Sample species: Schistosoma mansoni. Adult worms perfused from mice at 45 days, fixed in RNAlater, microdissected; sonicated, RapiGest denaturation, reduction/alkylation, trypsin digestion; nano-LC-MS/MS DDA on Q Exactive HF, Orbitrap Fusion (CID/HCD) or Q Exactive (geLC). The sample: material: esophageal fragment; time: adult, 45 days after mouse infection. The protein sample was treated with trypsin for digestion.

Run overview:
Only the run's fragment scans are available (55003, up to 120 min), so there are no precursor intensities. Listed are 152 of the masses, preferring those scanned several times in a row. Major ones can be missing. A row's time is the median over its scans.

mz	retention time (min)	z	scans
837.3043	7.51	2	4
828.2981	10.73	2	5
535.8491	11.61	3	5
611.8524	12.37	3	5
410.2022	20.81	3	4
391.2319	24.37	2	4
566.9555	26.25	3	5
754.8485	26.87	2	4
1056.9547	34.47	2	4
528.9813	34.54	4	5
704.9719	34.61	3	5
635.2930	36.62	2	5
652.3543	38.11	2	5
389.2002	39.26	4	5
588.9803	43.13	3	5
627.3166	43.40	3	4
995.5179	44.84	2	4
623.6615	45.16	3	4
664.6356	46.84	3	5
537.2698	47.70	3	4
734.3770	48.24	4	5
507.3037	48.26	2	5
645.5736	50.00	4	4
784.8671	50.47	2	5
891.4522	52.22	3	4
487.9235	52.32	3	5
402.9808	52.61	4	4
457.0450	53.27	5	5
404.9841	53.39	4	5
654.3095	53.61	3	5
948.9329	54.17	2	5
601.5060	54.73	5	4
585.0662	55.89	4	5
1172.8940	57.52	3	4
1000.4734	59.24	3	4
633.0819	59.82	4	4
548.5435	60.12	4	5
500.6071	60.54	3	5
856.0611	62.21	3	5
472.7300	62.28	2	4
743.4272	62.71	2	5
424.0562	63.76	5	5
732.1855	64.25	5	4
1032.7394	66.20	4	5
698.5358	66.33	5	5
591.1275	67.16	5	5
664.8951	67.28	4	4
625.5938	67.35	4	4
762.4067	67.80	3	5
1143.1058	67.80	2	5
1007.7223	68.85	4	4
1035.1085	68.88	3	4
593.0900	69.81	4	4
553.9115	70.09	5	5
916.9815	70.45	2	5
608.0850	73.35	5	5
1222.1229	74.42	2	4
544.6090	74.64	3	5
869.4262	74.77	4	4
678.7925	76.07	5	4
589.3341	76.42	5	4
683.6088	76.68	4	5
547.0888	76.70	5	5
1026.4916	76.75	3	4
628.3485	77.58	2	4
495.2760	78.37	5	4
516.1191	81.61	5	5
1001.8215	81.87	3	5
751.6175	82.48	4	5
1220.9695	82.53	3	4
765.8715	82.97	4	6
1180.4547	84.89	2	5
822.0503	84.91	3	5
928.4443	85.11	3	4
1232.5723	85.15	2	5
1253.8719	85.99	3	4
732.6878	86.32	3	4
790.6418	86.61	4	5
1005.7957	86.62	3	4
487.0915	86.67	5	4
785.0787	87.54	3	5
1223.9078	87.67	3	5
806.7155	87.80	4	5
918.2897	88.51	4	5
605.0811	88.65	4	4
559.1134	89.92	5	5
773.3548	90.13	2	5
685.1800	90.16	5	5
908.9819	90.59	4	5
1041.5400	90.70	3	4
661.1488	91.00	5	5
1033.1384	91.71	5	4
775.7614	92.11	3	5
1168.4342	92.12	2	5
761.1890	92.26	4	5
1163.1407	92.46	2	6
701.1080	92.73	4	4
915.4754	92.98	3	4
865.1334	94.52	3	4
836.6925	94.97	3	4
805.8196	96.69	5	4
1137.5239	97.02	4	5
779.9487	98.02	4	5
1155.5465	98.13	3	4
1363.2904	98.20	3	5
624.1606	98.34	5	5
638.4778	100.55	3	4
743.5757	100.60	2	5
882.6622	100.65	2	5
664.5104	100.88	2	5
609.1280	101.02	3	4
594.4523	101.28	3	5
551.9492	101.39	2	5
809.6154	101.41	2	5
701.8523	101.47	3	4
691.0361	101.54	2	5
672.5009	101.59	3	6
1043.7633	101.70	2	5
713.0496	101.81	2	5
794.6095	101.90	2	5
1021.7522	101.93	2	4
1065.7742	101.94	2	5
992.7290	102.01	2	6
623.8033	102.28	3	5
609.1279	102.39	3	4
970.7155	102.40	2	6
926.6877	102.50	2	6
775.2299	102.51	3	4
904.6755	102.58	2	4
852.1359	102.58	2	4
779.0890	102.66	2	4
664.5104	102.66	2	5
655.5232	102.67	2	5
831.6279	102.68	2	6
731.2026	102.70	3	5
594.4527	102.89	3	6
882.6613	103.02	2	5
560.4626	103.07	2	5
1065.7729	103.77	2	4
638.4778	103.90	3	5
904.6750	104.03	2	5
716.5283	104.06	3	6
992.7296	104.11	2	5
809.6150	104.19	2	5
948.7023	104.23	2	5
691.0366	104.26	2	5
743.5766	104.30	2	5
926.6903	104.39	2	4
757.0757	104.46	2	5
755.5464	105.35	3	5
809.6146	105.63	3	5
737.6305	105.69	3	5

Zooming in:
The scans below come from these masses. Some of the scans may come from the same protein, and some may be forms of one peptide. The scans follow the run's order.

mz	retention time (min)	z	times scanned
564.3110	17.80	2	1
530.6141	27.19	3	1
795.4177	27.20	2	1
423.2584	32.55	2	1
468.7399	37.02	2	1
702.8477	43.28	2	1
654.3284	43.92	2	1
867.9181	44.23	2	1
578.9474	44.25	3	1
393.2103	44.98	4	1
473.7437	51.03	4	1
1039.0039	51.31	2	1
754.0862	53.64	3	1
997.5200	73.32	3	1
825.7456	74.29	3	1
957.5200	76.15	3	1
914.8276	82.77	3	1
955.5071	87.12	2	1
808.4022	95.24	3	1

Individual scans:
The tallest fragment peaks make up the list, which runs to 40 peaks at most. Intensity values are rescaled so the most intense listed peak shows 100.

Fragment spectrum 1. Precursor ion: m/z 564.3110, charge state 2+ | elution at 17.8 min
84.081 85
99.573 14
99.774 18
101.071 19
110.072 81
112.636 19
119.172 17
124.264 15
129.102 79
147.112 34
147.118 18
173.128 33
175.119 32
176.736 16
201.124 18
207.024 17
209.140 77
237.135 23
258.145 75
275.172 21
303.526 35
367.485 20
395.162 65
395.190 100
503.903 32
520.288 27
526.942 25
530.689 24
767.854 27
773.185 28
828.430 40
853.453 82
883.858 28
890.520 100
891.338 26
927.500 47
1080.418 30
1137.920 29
Annotation: {"y1 +K": 147.112, "y2 +Q": 275.172, "y7": 828.430, "y8 +V": 927.500, "b2 +VT": 201.124, "b8": 853.453, "y1-H2O": 129.102, "y2-NH3": 258.145, "a2": 173.128, "immonium K-NH3": 84.081, "immonium Q": 101.071}
Best hit: VTVQRPGDQK
Confidence in the match: 0.75
From: Putative shoc2 (A0A3Q0KLI8), if the peptide is right

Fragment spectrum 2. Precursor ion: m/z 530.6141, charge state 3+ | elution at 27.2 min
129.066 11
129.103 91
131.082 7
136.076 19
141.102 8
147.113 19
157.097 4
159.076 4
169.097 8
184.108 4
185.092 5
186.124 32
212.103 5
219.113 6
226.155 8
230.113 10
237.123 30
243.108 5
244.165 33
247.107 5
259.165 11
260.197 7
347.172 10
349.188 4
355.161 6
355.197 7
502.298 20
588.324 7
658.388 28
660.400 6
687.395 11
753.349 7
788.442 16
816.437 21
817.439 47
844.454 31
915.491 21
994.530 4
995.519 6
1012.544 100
Annotation: {"y1 +K": 147.113, "y2 +L": 260.197, "y4 +NQ": 502.298, "y6 +GV": 658.388, "y8 +GE": 844.454, "y9 +A": 915.491, "y10 +P": 1012.544, "b2 +GA": 129.066, "b3 +T": 230.113, "y1-H2O": 129.103, "y10-H2O": 994.530, "y10-NH3": 995.519, "b3-H2O": 212.103, "int. PA-CO": 141.102, "int. GV": 157.097, "int. PA": 169.097, "int. GK": 186.124, "int. KP": 226.155, "int. NQ": 243.108, "int. YGK": 349.188, "int. PAGE": 355.161, "immonium Y": 136.076}
Best hit: GATYGKPAGEGVNQLK
Confidence in the match: 0.99
From: Ribosomal protein L15 (Q15ET9)

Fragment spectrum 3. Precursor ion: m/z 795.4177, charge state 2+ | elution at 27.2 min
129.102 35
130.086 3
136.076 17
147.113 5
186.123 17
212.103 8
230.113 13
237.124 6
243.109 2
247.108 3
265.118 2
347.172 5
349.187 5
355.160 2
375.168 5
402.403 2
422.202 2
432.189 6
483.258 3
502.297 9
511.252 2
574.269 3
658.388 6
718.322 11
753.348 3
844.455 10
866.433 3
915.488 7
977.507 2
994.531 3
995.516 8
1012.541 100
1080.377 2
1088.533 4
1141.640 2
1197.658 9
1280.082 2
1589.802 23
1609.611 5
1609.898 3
Same neutral mass as scan 2, in a different charge state and at about the same time. The peaks in common include scan 2's b3, y1, y4, y6, y8, y9 and y10.
Annotation: {"y1 +K": 147.113, "y4 +NQL": 502.297, "y6 +GV": 658.388, "y8 +GE": 844.455, "y9 +A": 915.488, "y10 +P": 1012.541, "y12 +GK": 1197.658, "b3 +GAT": 230.113, "b12": 1088.533, "y1-H2O": 129.102, "y1-NH3": 130.086, "y10-H2O": 994.531, "y10-NH3": 995.516, "b3-H2O": 212.103, "b4-H2O": 375.168, "b5-H2O": 432.189, "int. GK": 186.123, "int. TY-CO": 237.124, "int. NQ": 243.109, "int. TY-H2O": 247.108, "int. TY": 265.118, "int. YGK": 349.187, "int. PAGE": 355.160, "int. PAGEGV": 511.252, "immonium Y": 136.076}
Best hit: GATYGKPAGEGVNQLK
Confidence in the match: 0.99
From: Ribosomal protein L15 (Q15ET9)

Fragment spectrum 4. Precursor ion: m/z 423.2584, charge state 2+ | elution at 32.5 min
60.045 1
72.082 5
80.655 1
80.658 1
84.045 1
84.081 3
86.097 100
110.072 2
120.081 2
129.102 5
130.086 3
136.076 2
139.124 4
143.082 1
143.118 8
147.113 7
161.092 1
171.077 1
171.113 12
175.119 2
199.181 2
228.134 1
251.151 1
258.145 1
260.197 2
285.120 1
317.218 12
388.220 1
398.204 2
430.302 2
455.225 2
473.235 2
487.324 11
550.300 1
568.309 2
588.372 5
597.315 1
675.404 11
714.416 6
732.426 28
Annotation: {"y1 +K": 147.113, "y2 +I": 260.197, "y3 +G": 317.218, "y4 +I": 430.302, "y5 +G": 487.324, "y6 +T": 588.372, "y7 +S": 675.404, "y8 +G": 732.426, "b2 +LG": 171.113, "b3 +S": 258.145, "y1-H2O": 129.102, "y1-NH3": 130.086, "y8-H2O": 714.416, "b5-H2O": 398.204, "b7-H2O": 568.309, "a2": 143.118, "int. GIG": 228.134, "immonium S": 60.045, "immonium K-NH3": 84.081, "immonium L/I": 86.097}
Best hit: LGSTGIGIK
Confidence in the match: 0.99
From: Proteasome subunit alpha type (A0A3Q0KE53)

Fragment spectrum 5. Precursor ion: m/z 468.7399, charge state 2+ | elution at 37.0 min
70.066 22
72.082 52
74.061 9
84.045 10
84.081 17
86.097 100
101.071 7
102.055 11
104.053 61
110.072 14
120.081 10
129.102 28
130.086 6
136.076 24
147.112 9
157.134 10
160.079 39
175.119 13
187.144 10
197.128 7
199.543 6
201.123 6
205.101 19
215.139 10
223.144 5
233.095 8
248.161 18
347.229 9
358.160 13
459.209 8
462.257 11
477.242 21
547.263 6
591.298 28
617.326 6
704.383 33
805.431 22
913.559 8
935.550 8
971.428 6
Annotation: {"y1 +K": 147.112, "y2 +T": 248.161, "y3 +V": 347.229, "y4 +D": 462.257, "y5 +E": 591.298, "y6 +I": 704.383, "y7 +T": 805.431, "b2 +MT": 233.095, "y1-H2O": 129.102, "y1-NH3": 130.086, "a2": 205.101, "int. TI-CO": 187.144, "int. TI-H2O": 197.128, "int. VT": 201.123, "int. TI": 215.139, "int. IED": 358.160, "int. TIED": 459.209, "immonium V": 72.082, "immonium T": 74.061, "immonium E-H2O": 84.045, "immonium K-NH3": 84.081, "immonium L/I": 86.097, "immonium E": 102.055, "immonium M": 104.053}
Best hit: MTIEDVTK
Confidence in the match: 0.99
From: Proteasome subunit alpha type (A0A3Q0KE53)

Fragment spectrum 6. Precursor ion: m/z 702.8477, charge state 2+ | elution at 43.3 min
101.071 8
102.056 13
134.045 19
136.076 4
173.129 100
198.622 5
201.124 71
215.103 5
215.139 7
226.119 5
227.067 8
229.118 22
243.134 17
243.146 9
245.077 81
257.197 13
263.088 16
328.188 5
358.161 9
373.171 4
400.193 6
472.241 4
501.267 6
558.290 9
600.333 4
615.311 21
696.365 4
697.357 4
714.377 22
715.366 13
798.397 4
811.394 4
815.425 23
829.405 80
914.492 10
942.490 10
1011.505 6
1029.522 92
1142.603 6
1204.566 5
Annotation: {"y1 +D": 134.045, "y2 +E": 263.088, "y11": 1204.566, "b2 +TV": 201.124, "b5 +NKD": 558.290, "b6 +G": 615.311, "b8 +SL": 815.425, "b9 +V": 914.492, "b10 +D": 1029.522, "b11 +L": 1142.603, "y2-H2O": 245.077, "y3-H2O": 358.161, "b8-NH3": 798.397, "b10-H2O": 1011.505, "a2": 173.129, "int. VD": 215.103, "int. LE-CO": 215.139, "int. DL": 229.118, "int. LE": 243.134, "int. NK": 243.146, "int. LVD": 328.188, "int. DGSL": 373.171, "immonium E": 102.056}
Best hit: TVNKDGSLVDLED
Confidence in the match: 0.99
From: COX6C domain-containing protein (G4LX46)

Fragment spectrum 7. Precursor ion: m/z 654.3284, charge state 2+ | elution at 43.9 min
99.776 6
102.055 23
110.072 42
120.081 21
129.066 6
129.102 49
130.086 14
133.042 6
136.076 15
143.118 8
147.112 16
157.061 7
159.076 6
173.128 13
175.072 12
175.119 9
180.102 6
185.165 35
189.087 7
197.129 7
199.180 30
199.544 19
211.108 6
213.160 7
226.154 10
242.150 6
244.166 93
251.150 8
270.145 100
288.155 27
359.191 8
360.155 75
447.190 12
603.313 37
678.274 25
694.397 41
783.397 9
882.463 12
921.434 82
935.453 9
Annotation: {"y1 +K": 147.112, "y2 +P": 244.166, "y3 +D": 359.191, "y5 +PF": 603.313, "y9": 921.434, "b2 +SS": 175.072, "b3 +L": 288.155, "y1-H2O": 129.102, "y1-NH3": 130.086, "y2-H2O": 226.154, "b2-H2O": 157.061, "b3-H2O": 270.145, "int. LV-CO": 185.165, "int. LV": 213.160, "int. PFD": 360.155, "int. SPFD": 447.190, "immonium F": 120.081}
Best hit: SSLVGSSSPFDPK
Confidence in the match: 0.99
From: Putative shoc2 (A0A3Q0KLI8)

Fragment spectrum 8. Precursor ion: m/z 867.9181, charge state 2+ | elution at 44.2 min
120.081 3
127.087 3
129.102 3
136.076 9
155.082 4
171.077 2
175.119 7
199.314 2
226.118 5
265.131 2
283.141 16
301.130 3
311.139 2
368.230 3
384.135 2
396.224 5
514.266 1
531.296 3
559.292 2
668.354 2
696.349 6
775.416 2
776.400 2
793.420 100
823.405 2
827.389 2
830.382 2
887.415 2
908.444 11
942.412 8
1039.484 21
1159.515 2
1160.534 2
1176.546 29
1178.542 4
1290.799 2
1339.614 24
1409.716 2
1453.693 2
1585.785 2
Annotation: {"y1 +R": 175.119, "y7": 793.420, "y8 +D": 908.444, "y10 +HM": 1176.546, "y11 +Y": 1339.614, "b2 +GP": 155.082, "b3 +Q": 283.141, "b4 +L": 396.224, "b5 +Y": 559.292, "b6 +H": 696.349, "b7 +M": 827.389, "b8 +D": 942.412, "y7-H2O": 775.416, "y7-NH3": 776.400, "y10-NH3": 1159.515, "b3-H2O": 265.131, "a2": 127.087, "a4": 368.230, "a5": 531.296, "a6": 668.354, "int. PQ": 226.118, "int. YH": 301.130, "int. HMD": 384.135, "immonium Y": 136.076}
Best hit: GPQLYHMDPSGTYIR
Confidence in the match: 0.99
From: Proteasome subunit alpha type (A0A3Q0KE53)

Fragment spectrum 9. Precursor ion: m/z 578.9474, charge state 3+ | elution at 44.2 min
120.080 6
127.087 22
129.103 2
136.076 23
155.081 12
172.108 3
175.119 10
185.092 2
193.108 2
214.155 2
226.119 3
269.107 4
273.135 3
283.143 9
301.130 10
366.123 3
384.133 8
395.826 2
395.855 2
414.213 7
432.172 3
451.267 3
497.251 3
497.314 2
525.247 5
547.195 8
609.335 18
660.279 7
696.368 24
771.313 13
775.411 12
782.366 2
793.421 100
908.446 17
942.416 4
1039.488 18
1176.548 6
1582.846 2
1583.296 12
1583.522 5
Same neutral mass as scan 8, in a different charge state and at about the same time. The peaks in common include scan 8's b2, b3, b8, y1, y7, y8 and y10.
Annotation: {"y1 +R": 175.119, "y3 +YI": 451.267, "y5 +GT": 609.335, "y6 +S": 696.368, "y7 +P": 793.421, "y8 +D": 908.446, "y9 +M": 1039.488, "y10 +H": 1176.548, "b2 +GP": 155.081, "b3 +Q": 283.143, "b8": 942.416, "y7-H2O": 775.411, "y13-NH3(2+)": 782.366, "a2": 127.087, "int. PS": 185.092, "int. PQ": 226.119, "int. HM": 269.107, "int. YH-CO": 273.135, "int. YH": 301.130, "int. HMD": 384.133, "int. LYH": 414.213, "int. YHM": 432.172, "int. YHMD": 547.195, "immonium Y": 136.076}
Best hit: GPQLYHMDPSGTYIR
Confidence in the match: 0.99
From: Proteasome subunit alpha type (A0A3Q0KE53)

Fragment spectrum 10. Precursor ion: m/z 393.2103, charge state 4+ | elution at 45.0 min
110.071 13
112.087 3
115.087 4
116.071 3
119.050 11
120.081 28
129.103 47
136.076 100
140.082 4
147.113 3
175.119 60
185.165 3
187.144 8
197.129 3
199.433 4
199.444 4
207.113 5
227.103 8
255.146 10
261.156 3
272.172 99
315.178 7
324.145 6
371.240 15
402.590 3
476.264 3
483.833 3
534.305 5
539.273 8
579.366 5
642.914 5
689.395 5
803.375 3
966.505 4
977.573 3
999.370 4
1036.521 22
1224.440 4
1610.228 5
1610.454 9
Annotation: {"y1 +R": 175.119, "y2 +P": 272.172, "y3 +V": 371.240, "y4 +Y": 534.305, "b4": 539.273, "b9": 1036.521, "y2-NH3": 255.146, "int. VP": 197.129, "int. PE": 227.103, "int. WH": 324.145, "immonium H": 110.071, "immonium R-NH3": 112.087, "immonium Y": 136.076}
Best hit: SKWHPEISAYVPR
Confidence in the match: 0.90
From: a variant or close relative of Putative rac gtpase (G4VMJ9)

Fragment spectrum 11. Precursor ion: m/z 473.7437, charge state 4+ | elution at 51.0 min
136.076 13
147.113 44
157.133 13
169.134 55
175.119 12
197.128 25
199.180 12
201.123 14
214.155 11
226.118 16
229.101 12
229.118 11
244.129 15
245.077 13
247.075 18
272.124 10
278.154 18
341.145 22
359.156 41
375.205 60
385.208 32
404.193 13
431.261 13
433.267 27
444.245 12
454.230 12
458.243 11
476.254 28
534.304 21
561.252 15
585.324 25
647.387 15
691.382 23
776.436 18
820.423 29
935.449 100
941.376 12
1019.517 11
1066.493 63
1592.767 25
Annotation: {"y1 +K": 147.113, "y2 +M": 278.154, "y3 +P": 375.205, "y4 +T": 476.254, "y6 +SK": 691.382, "y7 +E": 820.423, "y8 +D": 935.449, "y9 +M": 1066.493, "b2 +DK": 244.129, "b3 +D": 359.156, "b5 +LL": 585.324, "y4-H2O": 458.243, "b2-H2O": 226.118, "b3-H2O": 341.145, "b4-H2O": 454.230, "int. DL-CO": 201.123, "int. PM": 229.101, "int. DL": 229.118, "int. DE": 245.077, "int. MD": 247.075}
Best hit: DKDLLQLMDESKTPMK
Confidence in the match: 0.99
From: Putative syntenin (G4VM57)

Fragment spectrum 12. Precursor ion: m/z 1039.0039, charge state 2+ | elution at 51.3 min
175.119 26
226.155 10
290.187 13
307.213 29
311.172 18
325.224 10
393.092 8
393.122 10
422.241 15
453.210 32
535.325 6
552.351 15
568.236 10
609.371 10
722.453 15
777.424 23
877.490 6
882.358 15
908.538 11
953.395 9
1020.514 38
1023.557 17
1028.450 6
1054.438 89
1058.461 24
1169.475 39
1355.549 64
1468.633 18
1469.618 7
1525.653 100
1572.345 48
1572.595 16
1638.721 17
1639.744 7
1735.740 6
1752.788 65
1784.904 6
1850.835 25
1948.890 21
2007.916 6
Annotation: {"y1 +R": 175.119, "y3 +YD": 453.210, "y4 +D": 568.236, "y7 +GQE": 882.358, "y8 +A": 953.395, "y9 +T": 1054.438, "y10 +D": 1169.475, "y11 +W": 1355.549, "y12 +L": 1468.633, "y13 +G": 1525.653, "y15 +NL": 1752.788, "y17 +PV": 1948.890, "b2 +KP": 226.155, "b3 +V": 325.224, "b5 +NL": 552.351, "b6 +G": 609.371, "b7 +L": 722.453, "b8 +W": 908.538, "b9 +D": 1023.557, "y15-NH3": 1735.740, "b3-H2O": 307.213, "b4-NH3": 422.241, "b5-NH3": 535.325, "int. PVN": 311.172}
Best hit: KPVNLGLWDTAGQEDYDR
Confidence in the match: 0.99
From: Putative rac gtpase (G4VMJ9)

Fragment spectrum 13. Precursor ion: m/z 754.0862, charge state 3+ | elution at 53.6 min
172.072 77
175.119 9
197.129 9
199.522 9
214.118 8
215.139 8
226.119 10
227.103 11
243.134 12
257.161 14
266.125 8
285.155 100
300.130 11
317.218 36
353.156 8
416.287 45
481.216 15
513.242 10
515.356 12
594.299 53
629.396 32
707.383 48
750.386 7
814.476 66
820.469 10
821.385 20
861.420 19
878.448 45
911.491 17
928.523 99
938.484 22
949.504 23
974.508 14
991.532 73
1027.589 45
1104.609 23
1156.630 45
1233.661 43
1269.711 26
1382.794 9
Annotation: {"y3 +GLK": 317.218, "y4 +V": 416.287, "y5 +V": 515.356, "y6 +N": 629.396, "y8 +GQ": 814.476, "y9 +N": 928.523, "y10 +V": 1027.589, "y11 +E": 1156.630, "y12 +I": 1269.711, "y13 +I": 1382.794, "b2 +NG": 172.072, "b3 +I": 285.155, "b7": 750.386, "b8 +Q": 878.448, "b9 +I": 991.532, "b10 +I": 1104.609, "b11 +E": 1233.661, "y9-NH3": 911.491, "b8-NH3": 861.420, "b9-NH3": 974.508, "a3": 257.161, "int. LT-H2O": 197.129, "int. VN": 214.118, "int. LT": 215.139, "int. IE": 243.134, "int. HQ": 266.125, "int. NGQ": 300.130, "int. TNH": 353.156, "int. TNHQ": 481.216}
Best hit: NGILTNHQIIEVNGQNVVGLK
Confidence in the match: 0.99
From: Putative syntenin (G4VM57)

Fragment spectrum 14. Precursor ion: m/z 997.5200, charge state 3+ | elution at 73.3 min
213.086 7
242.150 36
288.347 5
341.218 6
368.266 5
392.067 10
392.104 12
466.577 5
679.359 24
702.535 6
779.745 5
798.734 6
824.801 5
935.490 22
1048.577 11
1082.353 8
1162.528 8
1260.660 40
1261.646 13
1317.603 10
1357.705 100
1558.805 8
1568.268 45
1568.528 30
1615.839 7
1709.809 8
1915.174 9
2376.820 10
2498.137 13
Annotation: {"y8": 935.490, "y9 +I": 1048.577, "y11 +PD": 1260.660, "y12 +P": 1357.705, "y12(2+)": 679.359, "b2 +LQ": 242.150, "b3 +V": 341.218, "b14-H2O": 1615.839, "int. PD": 213.086}
Best hit: LQVLDLEENHLESLPPDIGYLGELQR
Confidence in the match: 0.60
From: Putative shoc2 (A0A3Q0KLI8), if the peptide is right

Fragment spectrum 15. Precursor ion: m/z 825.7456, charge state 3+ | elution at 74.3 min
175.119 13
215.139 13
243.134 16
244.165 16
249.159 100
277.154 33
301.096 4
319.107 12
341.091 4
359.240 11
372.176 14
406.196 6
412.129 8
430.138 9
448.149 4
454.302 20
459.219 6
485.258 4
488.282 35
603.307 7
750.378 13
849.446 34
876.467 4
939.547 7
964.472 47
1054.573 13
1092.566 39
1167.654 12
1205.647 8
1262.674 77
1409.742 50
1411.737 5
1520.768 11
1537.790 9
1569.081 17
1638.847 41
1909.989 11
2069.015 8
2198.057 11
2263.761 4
Annotation: {"y1 +R": 175.119, "y3 +AI": 359.240, "y4 +E": 488.282, "y5 +D": 603.307, "y6 +F": 750.378, "y7 +V": 849.446, "y8 +D": 964.472, "y9 +K": 1092.566, "y10 +L": 1205.647, "y11 +G": 1262.674, "y12 +F": 1409.742, "y13 +Q": 1537.790, "y14 +T": 1638.847, "y15(2+) +L": 876.467, "y17 +SA": 1909.989, "b2 +YL": 277.154, "b3 +E": 406.196, "y13-NH3": 1520.768, "a2": 249.159, "int. LT": 215.139, "int. C(+57.02)SA-H2O": 301.096, "int. C(+57.02)SA": 319.107, "int. EC(+57.02)SA": 448.149}
Best hit: YLEC(+57.02)SALTQFGLKDVFDEAIR
Confidence in the match: 0.99
From: Putative rac gtpase (G4VMJ9)
Probable second peptide in the scan: IEELLDAIDSVPLPK [z=2] - b2 243.134, y2 244.165, b3 372.176, y4 454.302, b4 485.258, y9 939.547, y10 1054.573, y11 1167.654

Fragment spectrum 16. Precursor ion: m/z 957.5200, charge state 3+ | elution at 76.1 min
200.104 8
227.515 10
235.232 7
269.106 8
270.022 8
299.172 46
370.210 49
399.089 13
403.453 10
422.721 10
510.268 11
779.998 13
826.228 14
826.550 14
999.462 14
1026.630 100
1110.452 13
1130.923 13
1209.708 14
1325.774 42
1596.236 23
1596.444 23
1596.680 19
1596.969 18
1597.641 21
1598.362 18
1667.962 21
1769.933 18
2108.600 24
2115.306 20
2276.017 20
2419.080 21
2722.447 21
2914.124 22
Annotation: {"y9": 1026.630, "y12 +GEI": 1325.774, "y16": 1667.962, "b3 +AVQ": 299.172, "b4 +A": 370.210}
Best hit: AVQAVSAAFEGATGTALGEIPLIEASIRK
Confidence in the match: 0.60
From: SAP domain-containing protein (G4VME0), if the peptide is right

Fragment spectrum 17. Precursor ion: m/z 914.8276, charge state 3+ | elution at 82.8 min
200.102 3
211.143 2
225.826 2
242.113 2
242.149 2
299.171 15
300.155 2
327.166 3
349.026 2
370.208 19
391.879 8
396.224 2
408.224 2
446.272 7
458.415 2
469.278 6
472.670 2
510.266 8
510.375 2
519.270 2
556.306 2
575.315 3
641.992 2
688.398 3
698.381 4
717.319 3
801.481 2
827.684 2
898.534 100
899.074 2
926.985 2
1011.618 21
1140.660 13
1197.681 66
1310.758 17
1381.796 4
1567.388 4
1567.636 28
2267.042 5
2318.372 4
Annotation: {"y4": 446.272, "y5 +E": 575.315, "y6 +I": 688.398, "y7 +L": 801.481, "y8 +P": 898.534, "y9 +I": 1011.618, "y10 +E": 1140.660, "y11 +G": 1197.681, "y12 +L": 1310.758, "y13 +A": 1381.796, "b3 +AVQ": 299.171, "b4 +A": 370.208, "b5 +V": 469.278, "b6 +S": 556.306, "b8 +AA": 698.381, "int. QA": 200.102, "int. IP": 211.143, "int. ALG": 242.149, "int. LGE": 300.155}
Best hit: AVQAVSAAFEGATGTALGEIPLIEASIR
Confidence in the match: 0.99
From: SAP domain-containing protein (G4VME0)

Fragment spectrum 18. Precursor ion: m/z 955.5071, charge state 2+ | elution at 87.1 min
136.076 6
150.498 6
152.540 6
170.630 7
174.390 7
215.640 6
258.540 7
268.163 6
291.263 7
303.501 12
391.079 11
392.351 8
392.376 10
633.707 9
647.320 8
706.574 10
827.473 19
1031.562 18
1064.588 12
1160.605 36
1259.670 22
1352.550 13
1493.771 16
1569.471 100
Annotation: {"y9": 827.473, "y11 +GF": 1031.562, "y12 +E": 1160.605, "y13 +V": 1259.670, "y15 +SF": 1493.771}
Best hit: GIFVSFVEGFSPAALGGVR
Confidence in the match: 0.90
From: Putative syntenin (G4VM57)

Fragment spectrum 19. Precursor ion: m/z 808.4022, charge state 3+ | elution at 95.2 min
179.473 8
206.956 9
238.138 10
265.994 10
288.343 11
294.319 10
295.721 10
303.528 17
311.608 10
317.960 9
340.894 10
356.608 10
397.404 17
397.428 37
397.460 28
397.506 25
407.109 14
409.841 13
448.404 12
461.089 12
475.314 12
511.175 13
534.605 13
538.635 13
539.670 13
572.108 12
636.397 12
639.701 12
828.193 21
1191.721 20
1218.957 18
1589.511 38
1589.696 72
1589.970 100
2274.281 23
Annotation: none
Best hit: unidentified

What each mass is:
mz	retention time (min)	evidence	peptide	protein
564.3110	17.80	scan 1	VTVQRPGDQK (uncertain)	Putative shoc2 (A0A3Q0KLI8), if the peptide is right
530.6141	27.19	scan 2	GATYGKPAGEGVNQLK	Ribosomal protein L15 (Q15ET9)
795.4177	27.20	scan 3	GATYGKPAGEGVNQLK	Ribosomal protein L15 (Q15ET9)
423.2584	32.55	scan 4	LGSTGIGIK	Proteasome subunit alpha type (A0A3Q0KE53)
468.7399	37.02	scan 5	MTIEDVTK	Proteasome subunit alpha type (A0A3Q0KE53)
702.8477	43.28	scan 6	TVNKDGSLVDLED	COX6C domain-containing protein (G4LX46)
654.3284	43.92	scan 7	SSLVGSSSPFDPK	Putative shoc2 (A0A3Q0KLI8)
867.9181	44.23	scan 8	GPQLYHMDPSGTYIR	Proteasome subunit alpha type (A0A3Q0KE53)
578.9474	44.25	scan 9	GPQLYHMDPSGTYIR	Proteasome subunit alpha type (A0A3Q0KE53)
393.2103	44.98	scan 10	SKWHPEISAYVPR	a variant or close relative of Putative rac gtpase (G4VMJ9)
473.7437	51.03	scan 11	DKDLLQLMDESKTPMK	Putative syntenin (G4VM57)
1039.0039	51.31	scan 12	KPVNLGLWDTAGQEDYDR	Putative rac gtpase (G4VMJ9)
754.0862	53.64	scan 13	NGILTNHQIIEVNGQNVVGLK	Putative syntenin (G4VM57)
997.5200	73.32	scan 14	LQVLDLEENHLESLPPDIGYLGELQR (uncertain)	Putative shoc2 (A0A3Q0KLI8), if the peptide is right
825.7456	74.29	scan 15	YLEC(+57.02)SALTQFGLKDVFDEAIR	Putative rac gtpase (G4VMJ9)
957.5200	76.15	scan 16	AVQAVSAAFEGATGTALGEIPLIEASIRK (uncertain)	SAP domain-containing protein (G4VME0), if the peptide is right
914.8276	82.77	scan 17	AVQAVSAAFEGATGTALGEIPLIEASIR	SAP domain-containing protein (G4VME0)
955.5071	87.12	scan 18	GIFVSFVEGFSPAALGGVR	Putative syntenin (G4VM57)
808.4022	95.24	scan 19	not assigned	-

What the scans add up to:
- Scans 4, 5, 8 and 9: 3 peptides of Proteasome subunit alpha type (A0A3Q0KE53). These scans cover residues 33-41, 107-114 and 150-164 of its 254 residues.
- Scans 10, 12 and 15: 3 peptides of Putative rac gtpase (G4VMJ9) or of its close relatives.
- Scans 11, 13 and 18: 3 peptides of Putative syntenin (G4VM57). These scans cover residues 134-152 and 229-265 of its 297 residues.